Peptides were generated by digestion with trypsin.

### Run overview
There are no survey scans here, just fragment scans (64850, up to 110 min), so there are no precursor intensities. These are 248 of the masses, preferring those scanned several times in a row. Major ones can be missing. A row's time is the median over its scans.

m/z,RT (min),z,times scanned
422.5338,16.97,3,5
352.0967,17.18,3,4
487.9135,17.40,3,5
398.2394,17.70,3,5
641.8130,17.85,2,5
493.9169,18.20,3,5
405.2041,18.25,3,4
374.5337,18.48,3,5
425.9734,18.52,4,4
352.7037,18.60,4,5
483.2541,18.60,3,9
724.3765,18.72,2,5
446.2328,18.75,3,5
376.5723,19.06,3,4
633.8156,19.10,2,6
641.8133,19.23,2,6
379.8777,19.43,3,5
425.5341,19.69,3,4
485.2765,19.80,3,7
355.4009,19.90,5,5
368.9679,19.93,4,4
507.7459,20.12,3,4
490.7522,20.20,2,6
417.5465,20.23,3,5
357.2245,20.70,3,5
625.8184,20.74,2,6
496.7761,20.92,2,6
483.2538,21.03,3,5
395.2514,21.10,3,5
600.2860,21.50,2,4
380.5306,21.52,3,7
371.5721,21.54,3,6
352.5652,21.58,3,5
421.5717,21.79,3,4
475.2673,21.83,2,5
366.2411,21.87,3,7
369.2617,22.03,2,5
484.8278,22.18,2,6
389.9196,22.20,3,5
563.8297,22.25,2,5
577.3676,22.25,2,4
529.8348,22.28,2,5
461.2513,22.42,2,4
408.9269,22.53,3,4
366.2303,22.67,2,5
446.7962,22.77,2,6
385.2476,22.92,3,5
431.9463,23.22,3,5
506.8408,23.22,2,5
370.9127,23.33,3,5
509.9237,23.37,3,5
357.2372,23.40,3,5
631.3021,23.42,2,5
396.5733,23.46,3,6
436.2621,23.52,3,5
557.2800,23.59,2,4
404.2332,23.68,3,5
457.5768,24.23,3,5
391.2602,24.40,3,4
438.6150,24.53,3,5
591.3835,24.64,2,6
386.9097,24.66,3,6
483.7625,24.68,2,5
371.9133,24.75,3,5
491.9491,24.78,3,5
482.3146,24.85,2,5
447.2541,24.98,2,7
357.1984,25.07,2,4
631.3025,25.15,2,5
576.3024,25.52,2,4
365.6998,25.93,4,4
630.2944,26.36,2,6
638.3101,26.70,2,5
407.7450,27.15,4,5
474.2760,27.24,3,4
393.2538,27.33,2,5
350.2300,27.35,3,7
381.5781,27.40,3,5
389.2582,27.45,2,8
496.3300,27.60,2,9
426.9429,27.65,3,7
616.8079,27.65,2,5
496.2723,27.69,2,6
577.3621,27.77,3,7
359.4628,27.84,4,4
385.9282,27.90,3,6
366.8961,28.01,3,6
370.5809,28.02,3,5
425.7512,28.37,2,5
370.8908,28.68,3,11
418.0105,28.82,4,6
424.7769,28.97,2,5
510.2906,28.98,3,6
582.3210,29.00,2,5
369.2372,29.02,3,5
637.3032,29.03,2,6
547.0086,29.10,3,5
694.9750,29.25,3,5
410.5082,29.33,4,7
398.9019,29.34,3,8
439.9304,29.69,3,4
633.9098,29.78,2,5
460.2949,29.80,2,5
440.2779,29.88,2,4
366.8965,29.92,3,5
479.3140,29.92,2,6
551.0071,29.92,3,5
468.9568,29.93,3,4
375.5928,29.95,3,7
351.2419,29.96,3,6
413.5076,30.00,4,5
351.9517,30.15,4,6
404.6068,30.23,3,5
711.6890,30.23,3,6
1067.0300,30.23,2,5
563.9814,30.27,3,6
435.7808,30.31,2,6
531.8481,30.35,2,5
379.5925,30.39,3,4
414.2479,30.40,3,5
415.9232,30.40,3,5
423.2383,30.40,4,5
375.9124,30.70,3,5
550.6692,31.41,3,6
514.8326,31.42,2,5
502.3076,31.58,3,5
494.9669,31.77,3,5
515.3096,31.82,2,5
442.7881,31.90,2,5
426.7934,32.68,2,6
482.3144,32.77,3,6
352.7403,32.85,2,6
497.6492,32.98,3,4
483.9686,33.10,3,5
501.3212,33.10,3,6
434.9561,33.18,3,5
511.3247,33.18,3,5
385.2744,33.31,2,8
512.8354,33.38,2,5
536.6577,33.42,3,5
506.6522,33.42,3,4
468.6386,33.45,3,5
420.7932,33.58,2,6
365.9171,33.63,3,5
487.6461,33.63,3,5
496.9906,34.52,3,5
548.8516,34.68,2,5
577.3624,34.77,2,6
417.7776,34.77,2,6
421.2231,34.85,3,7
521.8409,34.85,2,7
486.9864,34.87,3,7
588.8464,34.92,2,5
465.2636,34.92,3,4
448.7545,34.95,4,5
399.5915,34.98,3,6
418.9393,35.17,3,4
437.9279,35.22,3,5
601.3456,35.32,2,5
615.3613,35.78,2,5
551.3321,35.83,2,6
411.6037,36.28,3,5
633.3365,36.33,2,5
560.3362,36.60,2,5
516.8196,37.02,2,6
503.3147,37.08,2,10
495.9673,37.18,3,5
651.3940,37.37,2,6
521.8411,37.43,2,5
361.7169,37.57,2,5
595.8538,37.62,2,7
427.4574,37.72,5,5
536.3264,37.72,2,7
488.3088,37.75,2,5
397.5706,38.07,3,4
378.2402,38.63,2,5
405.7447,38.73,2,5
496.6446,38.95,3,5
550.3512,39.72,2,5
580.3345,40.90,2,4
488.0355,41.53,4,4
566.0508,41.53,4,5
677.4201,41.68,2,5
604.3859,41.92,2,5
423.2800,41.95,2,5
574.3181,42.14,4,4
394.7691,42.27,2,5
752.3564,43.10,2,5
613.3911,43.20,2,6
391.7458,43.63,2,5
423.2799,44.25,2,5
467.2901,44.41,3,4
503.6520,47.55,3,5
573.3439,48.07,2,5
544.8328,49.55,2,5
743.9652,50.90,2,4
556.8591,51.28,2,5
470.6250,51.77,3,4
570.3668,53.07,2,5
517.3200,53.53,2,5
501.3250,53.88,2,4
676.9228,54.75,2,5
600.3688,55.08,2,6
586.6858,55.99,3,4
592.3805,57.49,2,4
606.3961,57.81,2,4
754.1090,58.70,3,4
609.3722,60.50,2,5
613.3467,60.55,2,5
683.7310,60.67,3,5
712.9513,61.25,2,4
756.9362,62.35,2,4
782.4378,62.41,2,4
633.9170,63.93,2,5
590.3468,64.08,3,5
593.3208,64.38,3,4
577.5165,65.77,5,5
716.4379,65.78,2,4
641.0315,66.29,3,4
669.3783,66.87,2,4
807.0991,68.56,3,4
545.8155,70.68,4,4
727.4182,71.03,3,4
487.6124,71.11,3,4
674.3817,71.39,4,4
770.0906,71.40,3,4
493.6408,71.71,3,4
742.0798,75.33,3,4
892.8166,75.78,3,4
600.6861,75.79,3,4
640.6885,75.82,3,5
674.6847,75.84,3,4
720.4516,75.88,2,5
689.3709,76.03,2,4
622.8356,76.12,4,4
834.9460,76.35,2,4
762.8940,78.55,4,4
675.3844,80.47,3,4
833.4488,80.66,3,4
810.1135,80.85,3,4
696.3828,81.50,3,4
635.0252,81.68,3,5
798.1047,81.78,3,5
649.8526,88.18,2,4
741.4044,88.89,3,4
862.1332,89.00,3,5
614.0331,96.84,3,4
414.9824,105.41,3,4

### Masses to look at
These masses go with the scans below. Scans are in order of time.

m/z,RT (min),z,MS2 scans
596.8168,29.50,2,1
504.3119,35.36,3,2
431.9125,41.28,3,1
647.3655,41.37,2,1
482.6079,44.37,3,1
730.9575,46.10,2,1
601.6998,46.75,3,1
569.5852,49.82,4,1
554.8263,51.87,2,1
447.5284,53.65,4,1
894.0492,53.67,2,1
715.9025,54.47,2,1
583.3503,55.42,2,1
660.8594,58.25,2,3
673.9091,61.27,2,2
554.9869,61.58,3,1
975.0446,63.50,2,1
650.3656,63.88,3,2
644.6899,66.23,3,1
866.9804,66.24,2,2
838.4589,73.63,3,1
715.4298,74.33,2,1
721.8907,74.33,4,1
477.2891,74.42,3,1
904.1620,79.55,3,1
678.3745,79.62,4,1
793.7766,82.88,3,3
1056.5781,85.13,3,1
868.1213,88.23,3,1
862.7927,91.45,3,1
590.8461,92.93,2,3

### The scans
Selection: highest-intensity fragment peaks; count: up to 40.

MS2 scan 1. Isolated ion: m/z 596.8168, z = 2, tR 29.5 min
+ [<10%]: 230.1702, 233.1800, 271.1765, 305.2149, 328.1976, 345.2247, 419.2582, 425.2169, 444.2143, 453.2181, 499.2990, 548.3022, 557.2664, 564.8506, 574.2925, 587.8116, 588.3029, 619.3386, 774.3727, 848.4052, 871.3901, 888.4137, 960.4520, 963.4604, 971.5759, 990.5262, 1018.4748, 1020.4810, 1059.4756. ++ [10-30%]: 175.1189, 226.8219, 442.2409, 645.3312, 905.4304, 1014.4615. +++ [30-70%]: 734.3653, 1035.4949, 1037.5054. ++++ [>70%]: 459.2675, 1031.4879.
Potential peptides:
* [+304.2071]-NEADNGLR (confidence 99%)
Labelled peaks:
  175.12 y1
  271.18 y2-NH3
  305.21 tag ion
  328.20 y3-NH3
  345.22 y3
  419.26 b1
  442.24 y4-NH3
  459.27 y4
  548.30 b2
  557.27 y5-NH3
  574.29 y5
  587.81 p-H2O(2+)
  588.30 p-NH3(2+)
  619.34 b3
  645.33 y6
  734.37 b4
  774.37 y7
  848.41 b5
  905.43 b6

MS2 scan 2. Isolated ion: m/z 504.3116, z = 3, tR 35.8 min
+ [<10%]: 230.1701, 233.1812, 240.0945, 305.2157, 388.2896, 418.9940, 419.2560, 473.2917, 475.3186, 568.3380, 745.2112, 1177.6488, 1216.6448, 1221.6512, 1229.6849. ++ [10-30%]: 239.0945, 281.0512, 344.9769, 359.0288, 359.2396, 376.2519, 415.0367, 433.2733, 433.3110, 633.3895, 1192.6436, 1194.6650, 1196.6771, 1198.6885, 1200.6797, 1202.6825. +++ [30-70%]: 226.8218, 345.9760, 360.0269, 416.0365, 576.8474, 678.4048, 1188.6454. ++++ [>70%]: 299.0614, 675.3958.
Potential peptides:
* [+304.2071]-AK[+304.2071]NTELAR (confidence 35%)
Labelled peaks:
  305.22 tag ion
  359.24 y3
  376.25 b1
  568.34 y7(2+)
  576.85 b5(2+)
  633.39 b6(2+)

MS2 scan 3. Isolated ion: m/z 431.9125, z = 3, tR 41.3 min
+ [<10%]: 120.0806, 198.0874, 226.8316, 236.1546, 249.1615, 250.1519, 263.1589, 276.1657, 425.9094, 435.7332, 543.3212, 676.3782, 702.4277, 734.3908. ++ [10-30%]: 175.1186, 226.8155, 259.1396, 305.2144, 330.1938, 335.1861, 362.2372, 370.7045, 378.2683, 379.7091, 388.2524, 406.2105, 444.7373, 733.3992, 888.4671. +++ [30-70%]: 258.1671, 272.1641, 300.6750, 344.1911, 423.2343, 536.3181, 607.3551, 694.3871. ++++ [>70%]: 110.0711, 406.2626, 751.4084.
Potential peptides:
* [+304.2071]-THGSALFTR (confidence 99%)
Labelled peaks:
  110.07 imm(H)
  120.08 imm(F)
  175.12 y1
  259.14 y2-NH3
  263.16 b2-H2O(2+)
  272.16 b2(2+)
  276.17 y2
  300.68 b3(2+)
  305.21 tag ion
  335.19 b4-H2O(2+)
  344.19 b4(2+)
  370.70 b5-H2O(2+)
  378.27 a1
  379.71 b5(2+)
  406.21 y3-NH3
  406.26 b1
  423.23 y3
  425.91 p-H2O(3+)
  435.73 y8-H2O(2+)
  444.74 y8(2+)
  536.32 y4
  543.32 b2
  607.36 y5
  676.38 y6-H2O
  694.39 y6
  733.40 y7-H2O
  751.41 y7
  888.47 y8

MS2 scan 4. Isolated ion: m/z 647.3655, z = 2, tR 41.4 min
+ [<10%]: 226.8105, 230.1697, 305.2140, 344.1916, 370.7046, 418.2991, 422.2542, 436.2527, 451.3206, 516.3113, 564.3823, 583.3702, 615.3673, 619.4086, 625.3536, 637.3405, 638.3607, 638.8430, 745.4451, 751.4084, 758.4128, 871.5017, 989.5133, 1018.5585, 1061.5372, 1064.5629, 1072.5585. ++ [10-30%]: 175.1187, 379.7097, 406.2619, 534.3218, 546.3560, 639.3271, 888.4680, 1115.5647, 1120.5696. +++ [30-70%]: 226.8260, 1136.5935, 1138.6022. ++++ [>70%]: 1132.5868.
The same neutral mass as scan 3, at another charge and at about the same time. Shared peaks include that scan's b1, b4(2+), b5(2+), y1, y7 and y8.
Potential peptides:
* [+304.2071]-THGSALFTR (confidence 99%)
Labelled peaks:
  175.12 y1
  305.21 tag ion
  344.19 b4(2+)
  370.70 b5-H2O(2+)
  379.71 b5(2+)
  406.26 b1
  436.25 b6(2+)
  638.36 p-H2O(2+)
  751.41 y7
  758.41 b5
  871.50 b6
  888.47 y8
  1018.56 b7

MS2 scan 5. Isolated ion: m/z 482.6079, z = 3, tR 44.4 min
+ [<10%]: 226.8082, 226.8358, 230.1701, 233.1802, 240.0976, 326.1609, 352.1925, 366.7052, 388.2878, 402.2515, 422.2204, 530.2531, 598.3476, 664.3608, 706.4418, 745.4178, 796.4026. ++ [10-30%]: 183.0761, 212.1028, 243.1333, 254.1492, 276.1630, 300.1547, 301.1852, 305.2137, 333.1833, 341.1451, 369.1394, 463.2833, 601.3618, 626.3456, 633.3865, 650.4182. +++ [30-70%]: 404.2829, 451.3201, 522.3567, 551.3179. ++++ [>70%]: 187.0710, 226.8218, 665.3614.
Potential peptides:
* [+304.2071]-VM[+15.9949]NMQAK[+304.2071] (confidence 99%)
Labelled peaks:
  305.21 tag ion
  404.28 b1
  451.32 y1
  522.36 y2
  551.32 b2
  601.36 b3-CH4SO
  633.39 y3-NH3
  650.42 y3
  665.36 b3
  796.40 b4

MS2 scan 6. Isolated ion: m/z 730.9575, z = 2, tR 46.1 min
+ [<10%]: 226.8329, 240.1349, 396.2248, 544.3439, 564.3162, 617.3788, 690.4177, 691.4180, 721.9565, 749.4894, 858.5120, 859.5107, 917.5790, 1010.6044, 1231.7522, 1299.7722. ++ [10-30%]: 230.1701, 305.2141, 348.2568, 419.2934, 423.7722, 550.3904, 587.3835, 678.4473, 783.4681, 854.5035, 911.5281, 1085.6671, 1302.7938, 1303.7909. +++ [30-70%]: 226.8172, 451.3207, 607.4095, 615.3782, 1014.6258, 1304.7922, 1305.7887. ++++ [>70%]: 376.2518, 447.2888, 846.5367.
Potential peptides:
* [+304.2071]-AAPAPAAGVK[+304.2071] (confidence 99%)
Labelled peaks:
  240.13 APA internal
  305.21 tag ion
  348.26 a1
  376.25 b1
  396.22 PAAGV internal
  419.29 a2
  423.77 y6(2+)
  447.29 b2
  451.32 y1
  544.34 b3
  550.39 y2
  587.38 a4
  607.41 y3
  615.38 b4
  678.45 y4
  721.96 p-H2O(2+)
  749.49 y5
  783.47 b6
  846.54 y6
  854.50 b7
  911.53 b8
  917.58 y7
  1010.60 b9
  1014.63 y8
  1085.67 y9

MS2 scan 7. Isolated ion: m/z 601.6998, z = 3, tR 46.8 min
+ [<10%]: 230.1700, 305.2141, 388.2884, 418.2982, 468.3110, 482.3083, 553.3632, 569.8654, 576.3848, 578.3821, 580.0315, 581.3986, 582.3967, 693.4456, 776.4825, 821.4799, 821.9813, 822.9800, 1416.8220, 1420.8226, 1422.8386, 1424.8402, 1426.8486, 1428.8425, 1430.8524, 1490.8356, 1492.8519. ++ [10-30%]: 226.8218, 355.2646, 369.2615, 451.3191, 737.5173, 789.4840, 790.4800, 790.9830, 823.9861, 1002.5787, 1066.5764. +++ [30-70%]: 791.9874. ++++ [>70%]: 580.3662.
Potential peptides:
* [+304.2071]-K[+304.2071]PEM[+15.9949]IEK[+304.2071] (confidence 99%)
Labelled peaks:
  305.21 tag ion
  369.26 b1(2+)
  451.32 y1
  482.31 b3(2+)
  580.37 y2
  693.45 y3
  737.52 b1
  776.48 y4-CH4SO
  1002.58 y6-CH4SO
  1066.58 y6

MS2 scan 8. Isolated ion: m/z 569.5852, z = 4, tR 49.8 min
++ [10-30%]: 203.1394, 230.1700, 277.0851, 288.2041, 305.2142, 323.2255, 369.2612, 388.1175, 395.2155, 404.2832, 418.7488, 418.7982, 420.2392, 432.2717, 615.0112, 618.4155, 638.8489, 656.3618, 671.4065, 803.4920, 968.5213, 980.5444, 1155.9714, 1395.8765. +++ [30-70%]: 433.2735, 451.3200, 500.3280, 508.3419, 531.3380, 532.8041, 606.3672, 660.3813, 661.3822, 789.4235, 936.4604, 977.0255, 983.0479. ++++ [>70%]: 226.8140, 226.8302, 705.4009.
Potential peptides:
* [+304.2071]-K[+304.2071]VYPDIDRDNK[+304.2071] (confidence 99%)
Labelled peaks:
  305.21 tag ion
  369.26 b1(2+)
  418.75 y4(2+)
  418.80 b2(2+)
  451.32 y1
  500.33 b3(2+)
  532.80 y6(2+)
  606.37 b5(2+)
  638.85 y8(2+)

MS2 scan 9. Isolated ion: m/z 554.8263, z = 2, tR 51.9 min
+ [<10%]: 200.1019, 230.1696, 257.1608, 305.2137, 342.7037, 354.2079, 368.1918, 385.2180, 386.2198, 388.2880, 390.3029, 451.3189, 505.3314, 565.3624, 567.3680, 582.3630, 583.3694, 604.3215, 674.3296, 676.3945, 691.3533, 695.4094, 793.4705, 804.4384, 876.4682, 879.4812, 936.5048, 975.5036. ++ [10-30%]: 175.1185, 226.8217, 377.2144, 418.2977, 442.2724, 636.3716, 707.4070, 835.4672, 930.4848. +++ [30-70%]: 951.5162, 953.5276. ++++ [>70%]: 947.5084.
Potential peptides:
* [+304.2071]-ISMAQVR (confidence 99%)
Labelled peaks:
  175.12 y1
  257.16 y2-NH3
  305.21 tag ion
  385.22 y3-NH3
  390.30 a1
  418.30 b1
  505.33 b2
  604.32 y5
  636.37 b3
  674.33 y6-NH3
  691.35 y6
  707.41 b4
  835.47 b5

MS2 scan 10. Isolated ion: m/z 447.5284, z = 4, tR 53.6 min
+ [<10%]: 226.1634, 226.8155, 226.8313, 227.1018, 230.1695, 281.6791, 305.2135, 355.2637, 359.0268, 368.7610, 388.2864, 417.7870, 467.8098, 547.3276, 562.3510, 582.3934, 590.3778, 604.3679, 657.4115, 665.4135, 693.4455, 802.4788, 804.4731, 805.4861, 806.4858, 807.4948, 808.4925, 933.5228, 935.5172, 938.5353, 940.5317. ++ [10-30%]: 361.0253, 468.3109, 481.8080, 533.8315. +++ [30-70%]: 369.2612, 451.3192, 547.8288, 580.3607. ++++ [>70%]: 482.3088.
Relative to scan 7, the neutral mass is about 15.99 Da lighter. Shared peaks include that scan's b1(2+), b3(2+), y1, y2 and y3.
Potential peptides:
* [+304.2071]-K[+304.2071]PEMIEK[+304.2071] (confidence 99%)
Labelled peaks:
  226.16 y1(2+)
  227.10 PE internal
  281.68 y2-H2O(2+)
  305.21 tag ion
  369.26 b1(2+)
  417.79 b2(2+)
  451.32 y1
  482.31 b3(2+)
  547.83 b4(2+)
  562.35 y2-H2O
  580.36 y2
  604.37 b5(2+)
  693.45 y3
  935.52 y5-H2O

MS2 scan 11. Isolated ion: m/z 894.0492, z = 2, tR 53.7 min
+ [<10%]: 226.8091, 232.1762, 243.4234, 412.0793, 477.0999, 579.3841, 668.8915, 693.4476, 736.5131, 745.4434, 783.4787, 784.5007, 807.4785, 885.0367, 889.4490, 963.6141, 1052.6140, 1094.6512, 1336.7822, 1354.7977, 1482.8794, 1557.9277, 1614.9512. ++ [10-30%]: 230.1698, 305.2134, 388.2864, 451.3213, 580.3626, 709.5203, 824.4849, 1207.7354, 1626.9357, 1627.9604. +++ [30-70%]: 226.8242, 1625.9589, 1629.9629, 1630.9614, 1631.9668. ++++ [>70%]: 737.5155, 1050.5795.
The same neutral mass as scan 10, in a different charge state and at about the same time. Shared peaks include scan 10's y1, y2 and y3.
Potential peptides:
* [+304.2071]-K[+304.2071]PEMIEK[+304.2071] (confidence 98%)
Labelled peaks:
  305.21 tag ion
  451.32 y1
  580.36 y2
  668.89 b6(2+)
  693.45 y3
  709.52 a1
  737.52 b1
  824.48 y4
  885.04 p-H2O(2+)
  963.61 b3
  1050.58 y6
  1094.65 b4
  1207.74 b5
  1336.78 b6

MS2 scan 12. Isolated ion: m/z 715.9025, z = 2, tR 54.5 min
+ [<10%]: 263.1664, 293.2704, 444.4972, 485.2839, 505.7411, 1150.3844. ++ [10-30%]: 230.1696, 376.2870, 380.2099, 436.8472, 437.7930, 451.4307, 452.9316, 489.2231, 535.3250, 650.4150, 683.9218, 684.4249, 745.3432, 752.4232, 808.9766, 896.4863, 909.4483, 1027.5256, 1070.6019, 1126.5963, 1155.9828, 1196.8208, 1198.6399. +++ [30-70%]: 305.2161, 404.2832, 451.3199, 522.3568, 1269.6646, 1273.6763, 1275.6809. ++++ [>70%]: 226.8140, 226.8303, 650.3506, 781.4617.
Compared with scan 5, the neutral mass is about 15.01 Da lighter. The peaks in common include scan 5's b1, y1, y2 and y3. Moved by the same mass: that scan's b3 to 650.35.
Potential peptides:
* [+304.2071]-VMN[+0.9840]MQAK[+304.2071] (confidence 99%)
Labelled peaks:
  305.22 tag ion
  376.29 a1
  404.28 b1
  451.32 y1
  522.36 y2
  535.33 b2
  650.35 b3
  650.42 y3
  781.46 y4
  896.49 y5
  909.45 b5
  1027.53 y6

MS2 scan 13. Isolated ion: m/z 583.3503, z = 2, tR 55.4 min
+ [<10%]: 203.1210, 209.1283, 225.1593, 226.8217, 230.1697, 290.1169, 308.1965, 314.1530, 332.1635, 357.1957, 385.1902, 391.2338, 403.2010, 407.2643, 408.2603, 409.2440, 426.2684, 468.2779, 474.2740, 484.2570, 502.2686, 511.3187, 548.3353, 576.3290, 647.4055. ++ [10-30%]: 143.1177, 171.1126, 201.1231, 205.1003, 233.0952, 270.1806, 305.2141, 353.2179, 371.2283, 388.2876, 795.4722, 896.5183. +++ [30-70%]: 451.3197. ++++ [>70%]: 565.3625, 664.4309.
Potential peptides:
* GLVTMVNK[+304.2071] (confidence 99%)
Labelled peaks:
  143.12 a2
  171.11 b2
  201.12 VT internal
  205.10 TM-CO internal
  233.10 TM internal
  270.18 b3
  305.21 tag ion
  314.15 VTM-H2O internal
  332.16 VTM internal
  353.22 b4-H2O
  371.23 b4
  451.32 y1
  474.27 a5
  484.26 b5-H2O
  502.27 b5
  548.34 y2-NH3
  565.36 y2
  647.41 y3-NH3
  664.43 y3
  795.47 y4
  896.52 y5

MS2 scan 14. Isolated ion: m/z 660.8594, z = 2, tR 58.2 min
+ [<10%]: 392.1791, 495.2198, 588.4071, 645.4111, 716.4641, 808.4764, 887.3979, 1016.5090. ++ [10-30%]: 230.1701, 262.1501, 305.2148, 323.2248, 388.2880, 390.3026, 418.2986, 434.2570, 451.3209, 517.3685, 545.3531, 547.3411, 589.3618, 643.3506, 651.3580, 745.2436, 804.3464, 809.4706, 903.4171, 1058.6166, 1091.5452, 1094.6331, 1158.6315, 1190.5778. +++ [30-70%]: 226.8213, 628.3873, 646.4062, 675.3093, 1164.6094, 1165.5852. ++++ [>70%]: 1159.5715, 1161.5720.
Potential peptides:
* [+304.2071]-LVEYYSSR (confidence 99%)
Labelled peaks:
  262.15 y2
  305.21 tag ion
  390.30 a1
  392.18 VEY internal
  418.30 b1
  495.22 y4-NH3
  517.37 b2
  628.39 b3-H2O
  646.41 b3
  675.31 y5
  804.35 y6
  809.47 b4
  903.42 y7

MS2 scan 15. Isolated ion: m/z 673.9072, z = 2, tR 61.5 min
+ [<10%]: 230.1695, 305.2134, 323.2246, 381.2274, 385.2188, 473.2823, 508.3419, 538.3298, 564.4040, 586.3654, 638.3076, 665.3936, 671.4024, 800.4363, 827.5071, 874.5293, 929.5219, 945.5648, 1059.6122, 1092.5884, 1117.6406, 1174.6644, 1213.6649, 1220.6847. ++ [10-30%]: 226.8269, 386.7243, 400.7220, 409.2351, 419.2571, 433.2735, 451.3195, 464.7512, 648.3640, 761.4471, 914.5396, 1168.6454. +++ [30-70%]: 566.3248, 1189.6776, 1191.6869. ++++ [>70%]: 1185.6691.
Potential peptides:
* [+304.2071]-QSQLLANLR (confidence 99%)
Labelled peaks:
  305.21 tag ion
  385.22 y3-NH3
  433.27 b1
  473.28 y4
  586.37 y5
  648.36 b3
  665.39 p-NH3(2+)
  761.45 b4
  827.51 y7
  874.53 b5
  914.54 y8
  945.56 b6
  1059.61 b7

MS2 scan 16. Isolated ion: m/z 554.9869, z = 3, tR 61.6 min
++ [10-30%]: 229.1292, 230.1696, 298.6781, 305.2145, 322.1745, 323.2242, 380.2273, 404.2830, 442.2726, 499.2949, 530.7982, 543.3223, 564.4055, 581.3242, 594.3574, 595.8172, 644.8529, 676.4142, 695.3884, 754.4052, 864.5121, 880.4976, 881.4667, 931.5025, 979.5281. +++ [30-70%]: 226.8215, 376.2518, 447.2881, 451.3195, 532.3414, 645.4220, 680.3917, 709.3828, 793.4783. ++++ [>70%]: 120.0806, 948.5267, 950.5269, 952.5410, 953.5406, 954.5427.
Potential peptides:
* [+304.2071]-VQLHWDEK[+304.2071] (confidence 90%)
Labelled peaks:
  305.21 tag ion
  404.28 b1
  451.32 y1
  532.34 b2
  645.42 b3
  695.39 y3
  881.47 y4

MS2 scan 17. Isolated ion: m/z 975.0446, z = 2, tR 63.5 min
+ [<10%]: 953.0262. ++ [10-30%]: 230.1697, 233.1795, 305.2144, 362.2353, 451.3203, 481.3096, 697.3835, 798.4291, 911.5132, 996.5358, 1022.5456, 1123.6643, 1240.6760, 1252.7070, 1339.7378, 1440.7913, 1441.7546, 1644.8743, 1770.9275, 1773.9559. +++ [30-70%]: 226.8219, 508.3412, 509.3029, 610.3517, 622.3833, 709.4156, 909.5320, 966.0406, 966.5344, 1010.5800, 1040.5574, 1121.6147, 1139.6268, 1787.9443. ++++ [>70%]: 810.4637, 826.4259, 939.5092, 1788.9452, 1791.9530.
Potential peptides:
* [+304.2071]-GFTSEITVTSNGK[+304.2071] (confidence 99%)
Labelled peaks:
  305.21 tag ion
  362.24 b1
  451.32 y1
  481.31 a2
  508.34 y2
  509.30 b2
  610.35 b3
  622.38 y3
  697.38 b4
  709.42 y4
  798.43 a5
  810.46 y5
  826.43 b5
  909.53 y6
  911.51 a6
  939.51 b6
  966.04 p-H2O(2+)
  966.53 p-NH3(2+)
  1010.58 y7
  1022.55 b7-H2O
  1040.56 b7
  1121.61 b8-H2O
  1123.66 y8
  1139.63 b8
  1240.68 b9
  1252.71 y9
  1339.74 y10
  1440.79 y11
  1441.75 b11

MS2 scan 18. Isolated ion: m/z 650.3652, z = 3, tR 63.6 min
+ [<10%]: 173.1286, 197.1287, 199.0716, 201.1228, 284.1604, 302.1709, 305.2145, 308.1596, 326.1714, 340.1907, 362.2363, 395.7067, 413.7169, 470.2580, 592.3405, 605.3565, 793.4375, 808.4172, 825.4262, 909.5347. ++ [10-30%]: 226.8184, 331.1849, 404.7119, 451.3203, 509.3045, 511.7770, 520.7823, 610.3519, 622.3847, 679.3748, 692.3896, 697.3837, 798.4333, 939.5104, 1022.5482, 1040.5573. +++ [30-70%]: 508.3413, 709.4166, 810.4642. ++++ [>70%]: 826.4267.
Same neutral mass as scan 17, in a different charge state and at about the same time. The peaks in common include that scan's b6, b7, y1, y2, y3, y4, y5 and y6.
Potential peptides:
* [+304.2071]-GFTSEITVTSNGK[+304.2071] (confidence 99%)
Labelled peaks:
  173.13 TV-CO internal
  201.12 TV internal
  284.16 TVT-H2O internal
  302.17 TVT internal
  305.21 tag ion
  362.24 b1
  451.32 y1
  508.34 y2
  509.30 b2
  592.34 b3-H2O
  605.36 y3-NH3
  610.35 b3
  622.38 y3
  679.37 b4-H2O
  692.39 y4-NH3
  697.38 b4
  709.42 y4
  793.44 y5-NH3
  798.43 a5
  808.42 b5-H2O
  810.46 y5
  826.43 b5
  909.53 y6
  939.51 b6
  1022.55 b7-H2O
  1040.56 b7

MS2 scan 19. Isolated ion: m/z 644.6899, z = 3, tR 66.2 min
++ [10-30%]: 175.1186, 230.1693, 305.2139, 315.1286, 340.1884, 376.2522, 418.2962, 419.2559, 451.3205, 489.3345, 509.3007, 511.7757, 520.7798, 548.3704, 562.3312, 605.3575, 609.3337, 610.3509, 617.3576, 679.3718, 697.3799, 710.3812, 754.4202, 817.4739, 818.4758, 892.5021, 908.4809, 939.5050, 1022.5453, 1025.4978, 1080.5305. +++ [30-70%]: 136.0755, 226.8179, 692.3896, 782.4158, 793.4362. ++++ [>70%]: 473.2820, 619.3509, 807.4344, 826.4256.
Relative to scan 18, the neutral mass is about 17.03 Da lighter. Recurring here: that scan's b2, b3, b4, b5, b6 and y1. Shifted by that mass: scan 18's y3 to 605.36, y4 to 692.39, y5 to 793.44, y6 to 892.50.
Potential peptides:
* [+304.2071]-GFTSEITVTSN[-17.0265]GK[+304.2071] (confidence 75%)
Labelled peaks:
  305.21 tag ion
  451.32 y1
  509.30 b2
  605.36 y3
  609.33 y9-H2O(2+)
  610.35 b3
  679.37 b4-H2O
  692.39 y4
  697.38 b4
  793.44 y5
  826.43 b5
  892.50 y6
  939.51 b6
  1022.55 b7-H2O

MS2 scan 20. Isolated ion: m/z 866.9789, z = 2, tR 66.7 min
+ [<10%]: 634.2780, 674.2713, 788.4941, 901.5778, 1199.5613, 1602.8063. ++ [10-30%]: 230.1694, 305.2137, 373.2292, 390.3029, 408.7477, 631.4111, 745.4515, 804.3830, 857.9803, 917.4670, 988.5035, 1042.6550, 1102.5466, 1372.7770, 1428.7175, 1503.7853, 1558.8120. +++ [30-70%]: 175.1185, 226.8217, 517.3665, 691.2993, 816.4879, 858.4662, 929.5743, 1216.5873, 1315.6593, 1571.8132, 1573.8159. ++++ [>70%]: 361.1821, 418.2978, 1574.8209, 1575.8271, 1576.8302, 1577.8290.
Potential peptides:
* [+304.2071]-LVNNAILGGTDADR (confidence 99%)
Labelled peaks:
  175.12 y1
  305.21 tag ion
  361.18 y3
  390.30 a1
  418.30 b1
  517.37 b2
  631.41 b3
  634.28 y6
  674.27 y7-NH3
  691.30 y7
  745.45 b4
  788.49 a5
  804.38 y8
  816.49 b5
  857.98 p-H2O(2+)
  858.47 p-NH3(2+)
  901.58 a6
  917.47 y9
  929.57 b6
  988.50 y10
  1042.66 b7
  1102.55 y11
  1199.56 y12-NH3
  1216.59 y12
  1315.66 y13
  1372.78 b11

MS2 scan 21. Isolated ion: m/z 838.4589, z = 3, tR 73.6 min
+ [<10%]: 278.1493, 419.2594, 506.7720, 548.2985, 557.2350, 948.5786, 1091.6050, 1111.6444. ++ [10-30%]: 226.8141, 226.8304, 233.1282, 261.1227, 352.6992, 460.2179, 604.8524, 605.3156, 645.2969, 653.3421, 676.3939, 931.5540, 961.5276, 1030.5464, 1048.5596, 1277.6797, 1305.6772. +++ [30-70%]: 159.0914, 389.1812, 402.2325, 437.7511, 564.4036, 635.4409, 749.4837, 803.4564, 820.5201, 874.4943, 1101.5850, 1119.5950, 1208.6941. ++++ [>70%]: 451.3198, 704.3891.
Potential peptides:
* [+304.2071]-NEGVVASSAWPYQANALK[+304.2071] (confidence 99%)
Labelled peaks:
  159.09 imm(W)
  233.13 PY-CO internal
  261.12 PY internal
  389.18 PYQ internal
  419.26 b1
  451.32 y1
  460.22 PYQA internal
  548.30 b2
  564.40 y2
  604.85 y8(2+)
  605.32 b3
  635.44 y3
  645.30 PYQANA internal
  676.39 a4
  704.39 b4
  749.48 y4
  803.46 b5
  820.52 y5
  874.49 b6
  931.55 y6-NH3
  948.58 y6
  961.53 b7
  1030.55 b8-H2O
  1048.56 b8
  1091.61 a9
  1101.59 b9-H2O
  1111.64 y7
  1119.60 b9
  1208.69 y8
  1277.68 a10
  1305.68 b10

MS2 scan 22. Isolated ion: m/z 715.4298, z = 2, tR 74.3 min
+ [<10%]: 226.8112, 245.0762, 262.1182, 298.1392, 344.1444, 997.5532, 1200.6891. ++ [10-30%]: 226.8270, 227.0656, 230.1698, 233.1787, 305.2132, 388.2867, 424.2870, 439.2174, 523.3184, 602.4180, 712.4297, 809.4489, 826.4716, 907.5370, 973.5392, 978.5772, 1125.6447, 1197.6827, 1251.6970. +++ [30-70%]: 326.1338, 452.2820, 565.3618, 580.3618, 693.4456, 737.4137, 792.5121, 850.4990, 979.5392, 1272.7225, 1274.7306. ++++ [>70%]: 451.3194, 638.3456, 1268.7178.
Potential peptides:
* [+304.2071]-FADVLEK[+304.2071] (confidence 99%)
Labelled peaks:
  305.21 tag ion
  424.29 a1
  451.32 y1
  452.28 b1
  523.32 b2
  580.36 y2
  638.35 b3
  693.45 y3
  737.41 b4
  792.51 y4
  850.50 b5
  907.54 y5
  978.58 y6
  979.54 b6

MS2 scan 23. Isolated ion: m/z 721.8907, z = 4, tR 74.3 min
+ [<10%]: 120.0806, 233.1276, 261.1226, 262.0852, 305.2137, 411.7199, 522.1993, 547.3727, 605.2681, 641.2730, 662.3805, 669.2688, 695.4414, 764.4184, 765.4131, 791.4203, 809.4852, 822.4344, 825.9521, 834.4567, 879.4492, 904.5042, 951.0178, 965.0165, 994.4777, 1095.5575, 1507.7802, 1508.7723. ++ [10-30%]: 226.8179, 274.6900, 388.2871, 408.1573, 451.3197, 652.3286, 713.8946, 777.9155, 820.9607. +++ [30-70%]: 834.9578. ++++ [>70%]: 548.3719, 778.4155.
Potential peptides:
* [+304.2071]-TMDIGGDK[+304.2071]ELPYM[+15.9949]NFPK[+304.2071] (confidence 99%)
Labelled peaks:
  120.08 imm(F)
  233.13 PY-CO internal
  261.12 PY internal
  262.09 M[+15.9949]N internal
  274.69 y2(2+)
  305.21 tag ion
  408.16 PYM[+15.9949] internal
  451.32 y1
  522.20 PYM[+15.9949]N internal
  548.37 y2
  652.33 b3
  662.38 GGDK[+304.2071] internal
  669.27 PYM[+15.9949]NF internal
  695.44 y3
  713.89 b8(2+)
  765.41 b4
  778.42 b9(2+)
  809.49 y4
  822.43 b5
  825.95 b10-H2O(2+)
  834.96 b10(2+)
  879.45 b6
  965.02 b12(2+)
  994.48 b7
  1095.56 b14(2+)

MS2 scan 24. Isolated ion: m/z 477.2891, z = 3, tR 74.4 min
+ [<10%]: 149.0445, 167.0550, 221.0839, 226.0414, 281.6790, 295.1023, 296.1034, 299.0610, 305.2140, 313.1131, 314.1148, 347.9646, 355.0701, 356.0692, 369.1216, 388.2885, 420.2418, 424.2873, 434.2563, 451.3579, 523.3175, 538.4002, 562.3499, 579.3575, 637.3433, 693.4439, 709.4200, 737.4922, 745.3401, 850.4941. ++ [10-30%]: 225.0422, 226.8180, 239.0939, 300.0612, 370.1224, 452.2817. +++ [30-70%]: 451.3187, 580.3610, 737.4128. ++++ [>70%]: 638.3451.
Same neutral mass as scan 22, in a different charge state and at about the same time. Shared peaks include that scan's b1, b2, b3, b4, b5, y1, y2 and y3.
Potential peptides:
* [+304.2071]-FADVLEK[+304.2071] (confidence 99%)
Labelled peaks:
  281.68 y2-H2O(2+)
  305.21 tag ion
  424.29 a1
  451.32 y1
  452.28 b1
  523.32 b2
  562.35 y2-H2O
  580.36 y2
  638.35 b3
  693.44 y3
  709.42 a4
  737.41 b4
  850.49 b5

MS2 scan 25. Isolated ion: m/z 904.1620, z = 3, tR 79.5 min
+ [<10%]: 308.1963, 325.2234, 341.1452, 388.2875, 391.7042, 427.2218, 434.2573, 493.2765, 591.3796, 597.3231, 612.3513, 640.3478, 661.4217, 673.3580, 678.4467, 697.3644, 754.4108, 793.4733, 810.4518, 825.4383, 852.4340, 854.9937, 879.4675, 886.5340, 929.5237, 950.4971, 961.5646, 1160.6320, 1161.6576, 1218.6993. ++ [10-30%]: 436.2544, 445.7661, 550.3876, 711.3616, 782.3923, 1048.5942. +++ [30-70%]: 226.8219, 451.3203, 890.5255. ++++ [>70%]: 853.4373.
Potential peptides:
* [+304.2071]-EYNAAPPLQGFGISAPDQVK[+304.2071] (confidence 99%)
Labelled peaks:
  308.20 PPL internal
  341.15 PDQ internal
  434.26 b1
  436.25 PPLQ internal
  445.77 y5(2+)
  451.32 y1
  493.28 PPLQG internal
  550.39 y2
  597.32 b2
  640.35 PPLQGF internal
  661.42 y3-NH3
  678.45 y3
  711.36 b3
  782.39 b4
  793.47 y4
  825.44 a5
  853.44 b5
  890.53 y5
  929.52 y15(2+)
  950.50 b6
  961.56 y6
  1048.59 y7
  1160.63 b8
  1218.70 y9

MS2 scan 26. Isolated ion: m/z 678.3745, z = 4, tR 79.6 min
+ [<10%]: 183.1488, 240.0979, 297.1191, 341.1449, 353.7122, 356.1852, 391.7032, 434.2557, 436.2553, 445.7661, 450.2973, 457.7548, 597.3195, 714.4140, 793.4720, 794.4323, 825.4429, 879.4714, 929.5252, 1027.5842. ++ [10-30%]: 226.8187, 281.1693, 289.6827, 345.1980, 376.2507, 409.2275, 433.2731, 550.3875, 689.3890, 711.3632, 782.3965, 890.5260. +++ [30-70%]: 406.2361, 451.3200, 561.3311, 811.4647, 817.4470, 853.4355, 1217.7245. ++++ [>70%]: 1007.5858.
Same neutral mass as scan 25, at another charge and at about the same time. Shared peaks include scan 25's b4, b5, y1, y2, y4, y5, y5(2+) and y15(2+).
Potential peptides:
* [+304.2071]-EYNAAPPLQGFGISAPDQVK[+304.2071] (confidence 90%)
Labelled peaks:
  341.14 PDQ internal
  434.26 b1
  436.26 PPLQ internal
  445.77 y5(2+)
  451.32 y1
  550.39 y2
  597.32 b2
  711.36 b3
  782.40 b4
  793.47 y4
  825.44 a5
  853.44 b5
  890.53 y5
  929.53 y15(2+)

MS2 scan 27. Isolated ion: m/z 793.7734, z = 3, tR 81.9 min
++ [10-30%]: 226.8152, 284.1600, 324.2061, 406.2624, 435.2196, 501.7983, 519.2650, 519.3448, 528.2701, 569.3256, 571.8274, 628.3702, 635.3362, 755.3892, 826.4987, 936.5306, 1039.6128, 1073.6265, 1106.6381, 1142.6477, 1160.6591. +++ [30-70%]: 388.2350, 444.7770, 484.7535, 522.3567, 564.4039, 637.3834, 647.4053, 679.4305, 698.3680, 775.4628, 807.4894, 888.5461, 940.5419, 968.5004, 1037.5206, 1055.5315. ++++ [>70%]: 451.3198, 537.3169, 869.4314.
Potential peptides:
* [+304.2071]-TYEGNVSITAVNFDLK[+304.2071] (confidence 99%)
Labelled peaks:
  406.26 b1
  451.32 y1
  564.40 y2
  569.33 b2
  679.43 y3
  698.37 b3
  755.39 b4
  826.50 y4
  869.43 b5
  940.54 y5
  968.50 b6
  1037.52 b7-H2O
  1039.61 y6
  1055.53 b7
Another precursor seems to contribute: [+304.2071]-TLQQLNASIAVEGLDAK[+304.2071] (3+, m/z 793.80): b2 519.34, y2 522.36, y3 637.38, b3 647.41, b4 775.46, y5 807.49, b5 888.55, y6 936.53, b7 1073.63, y8 1106.64, b8 1160.66

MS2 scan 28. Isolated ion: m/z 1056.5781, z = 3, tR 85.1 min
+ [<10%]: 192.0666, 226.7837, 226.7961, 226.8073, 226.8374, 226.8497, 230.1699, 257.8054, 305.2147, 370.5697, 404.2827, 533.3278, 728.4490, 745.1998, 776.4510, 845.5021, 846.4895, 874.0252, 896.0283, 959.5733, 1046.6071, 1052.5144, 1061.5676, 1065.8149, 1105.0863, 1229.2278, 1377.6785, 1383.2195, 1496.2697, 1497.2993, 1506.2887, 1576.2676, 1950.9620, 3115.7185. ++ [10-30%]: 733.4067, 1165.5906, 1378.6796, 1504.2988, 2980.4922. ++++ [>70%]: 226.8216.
Potential peptides:
* [+304.2071]-VEAEIISPNK[+304.2071]TPDLPNFAETFAR (confidence 99%)
Labelled peaks:
  305.21 tag ion
  404.28 b1
  533.33 b2
  733.41 b4
  845.50 b10(2+)
  846.49 b5
  896.03 b11(2+)
  959.57 b6
  1046.61 b7
  1052.51 y9
  1061.57 y16(2+)
  1105.09 y17(2+)
  1165.59 y10
  1377.68 y12
  1378.68 y12 isotope
  1497.30 b22(2+)

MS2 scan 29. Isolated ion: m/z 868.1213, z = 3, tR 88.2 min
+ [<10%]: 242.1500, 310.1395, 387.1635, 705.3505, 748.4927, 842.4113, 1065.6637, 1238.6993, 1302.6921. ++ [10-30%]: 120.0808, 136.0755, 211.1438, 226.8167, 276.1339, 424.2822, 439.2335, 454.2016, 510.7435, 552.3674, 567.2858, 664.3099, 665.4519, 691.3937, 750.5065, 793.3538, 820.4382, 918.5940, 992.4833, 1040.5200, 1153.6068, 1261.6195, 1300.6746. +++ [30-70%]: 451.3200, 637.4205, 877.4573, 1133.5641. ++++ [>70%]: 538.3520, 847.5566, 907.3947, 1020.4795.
Potential peptides:
* [+304.2071]-ADSLEGYLFPETYM[+15.9949]LTK[+304.2071] (confidence 99%)
Labelled peaks:
  120.08 imm(F)
  136.08 imm(Y)
  451.32 y1
  552.37 y2
  665.45 y3
  691.39 b4
  748.49 y4-CH4SO
  820.44 b5
  877.46 b6
  1040.52 b7
  1153.61 b8
  1238.70 y8-CH4SO
  1300.67 b9
  1302.69 y8
Another precursor seems to contribute: [+304.2071]-DEDENLIQFQFAPLVSK[+304.2071] (3+, m/z 867.81): y2 538.35, y3 637.42, b3 664.31, y4 750.51, b4 793.35, y5 847.56, b5 907.39, y6 918.59, b6 1020.48, y7 1065.66, b7 1133.56, b8 1261.62

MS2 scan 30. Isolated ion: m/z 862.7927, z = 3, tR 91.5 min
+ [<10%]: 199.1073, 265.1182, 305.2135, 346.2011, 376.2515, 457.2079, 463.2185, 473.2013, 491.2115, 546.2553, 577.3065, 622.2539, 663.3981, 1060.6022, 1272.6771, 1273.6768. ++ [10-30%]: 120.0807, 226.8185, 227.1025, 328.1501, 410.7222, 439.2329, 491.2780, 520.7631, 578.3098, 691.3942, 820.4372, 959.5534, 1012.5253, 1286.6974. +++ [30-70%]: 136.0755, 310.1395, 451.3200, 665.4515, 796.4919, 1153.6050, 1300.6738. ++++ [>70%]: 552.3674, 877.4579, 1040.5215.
Against scan 29, this peptide measures about 15.99 Da lighter. The peaks in common include scan 29's b5, b6, b7, b8, b9, y1, y2 and y3. Moved by the same mass: scan 29's y8 to 1286.70.
Potential peptides:
* [+304.2071]-ADSLEGYLFPETYMLTK[+304.2071] (confidence 99%)
Labelled peaks:
  120.08 imm(F)
  136.08 imm(Y)
  199.11 PE-CO internal
  227.10 PE internal
  265.12 TY internal
  305.21 tag ion
  310.14 PET-H2O internal
  328.15 PET internal
  376.25 b1
  451.32 y1
  463.22 LEGY internal
  491.21 PETY internal
  491.28 b2
  552.37 y2
  578.31 b3
  622.25 PETYM internal
  663.40 a4
  665.45 y3
  691.39 b4
  796.49 y4
  820.44 b5
  877.46 b6
  959.55 y5
  1012.53 a7
  1040.52 b7
  1060.60 y6
  1153.61 b8
  1272.68 a9
  1273.68 a9 isotope
  1286.70 y8
  1300.67 b9

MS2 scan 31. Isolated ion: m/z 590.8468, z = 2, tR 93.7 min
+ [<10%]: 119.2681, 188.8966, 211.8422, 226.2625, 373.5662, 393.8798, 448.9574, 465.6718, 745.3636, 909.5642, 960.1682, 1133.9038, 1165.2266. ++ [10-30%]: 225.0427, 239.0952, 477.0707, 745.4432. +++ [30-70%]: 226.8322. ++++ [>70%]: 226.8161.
Potential peptides: unknown

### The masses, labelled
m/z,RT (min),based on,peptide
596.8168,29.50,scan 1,[+304.2071]-NEADNGLR
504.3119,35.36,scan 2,[+304.2071]-AK[+304.2071]NTELAR (only a guess)
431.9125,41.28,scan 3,[+304.2071]-THGSALFTR
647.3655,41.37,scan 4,[+304.2071]-THGSALFTR
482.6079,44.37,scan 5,[+304.2071]-VM[+15.9949]NMQAK[+304.2071]
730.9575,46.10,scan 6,[+304.2071]-AAPAPAAGVK[+304.2071]
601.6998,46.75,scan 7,[+304.2071]-K[+304.2071]PEM[+15.9949]IEK[+304.2071]
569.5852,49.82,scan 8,[+304.2071]-K[+304.2071]VYPDIDRDNK[+304.2071]
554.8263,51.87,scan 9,[+304.2071]-ISMAQVR
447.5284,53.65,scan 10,[+304.2071]-K[+304.2071]PEMIEK[+304.2071]
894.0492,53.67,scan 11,[+304.2071]-K[+304.2071]PEMIEK[+304.2071]
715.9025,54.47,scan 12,[+304.2071]-VMN[+0.9840]MQAK[+304.2071]
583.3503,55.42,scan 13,GLVTMVNK[+304.2071]
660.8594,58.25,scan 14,[+304.2071]-LVEYYSSR
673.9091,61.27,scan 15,[+304.2071]-QSQLLANLR
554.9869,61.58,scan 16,[+304.2071]-VQLHWDEK[+304.2071]
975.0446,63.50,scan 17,[+304.2071]-GFTSEITVTSNGK[+304.2071]
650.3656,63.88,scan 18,[+304.2071]-GFTSEITVTSNGK[+304.2071]
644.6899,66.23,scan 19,[+304.2071]-GFTSEITVTSN[-17.0265]GK[+304.2071] (uncertain)
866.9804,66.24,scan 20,[+304.2071]-LVNNAILGGTDADR
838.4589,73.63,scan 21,[+304.2071]-NEGVVASSAWPYQANALK[+304.2071]
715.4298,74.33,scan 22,[+304.2071]-FADVLEK[+304.2071]
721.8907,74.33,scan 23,[+304.2071]-TMDIGGDK[+304.2071]ELPYM[+15.9949]NFPK[+304.2071]
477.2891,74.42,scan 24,[+304.2071]-FADVLEK[+304.2071]
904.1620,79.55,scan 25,[+304.2071]-EYNAAPPLQGFGISAPDQVK[+304.2071]
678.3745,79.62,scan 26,[+304.2071]-EYNAAPPLQGFGISAPDQVK[+304.2071]
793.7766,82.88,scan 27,[+304.2071]-TYEGNVSITAVNFDLK[+304.2071]
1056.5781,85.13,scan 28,[+304.2071]-VEAEIISPNK[+304.2071]TPDLPNFAETFAR
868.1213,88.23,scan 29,[+304.2071]-ADSLEGYLFPETYM[+15.9949]LTK[+304.2071]
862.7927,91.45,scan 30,[+304.2071]-ADSLEGYLFPETYMLTK[+304.2071]
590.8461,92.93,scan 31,unknown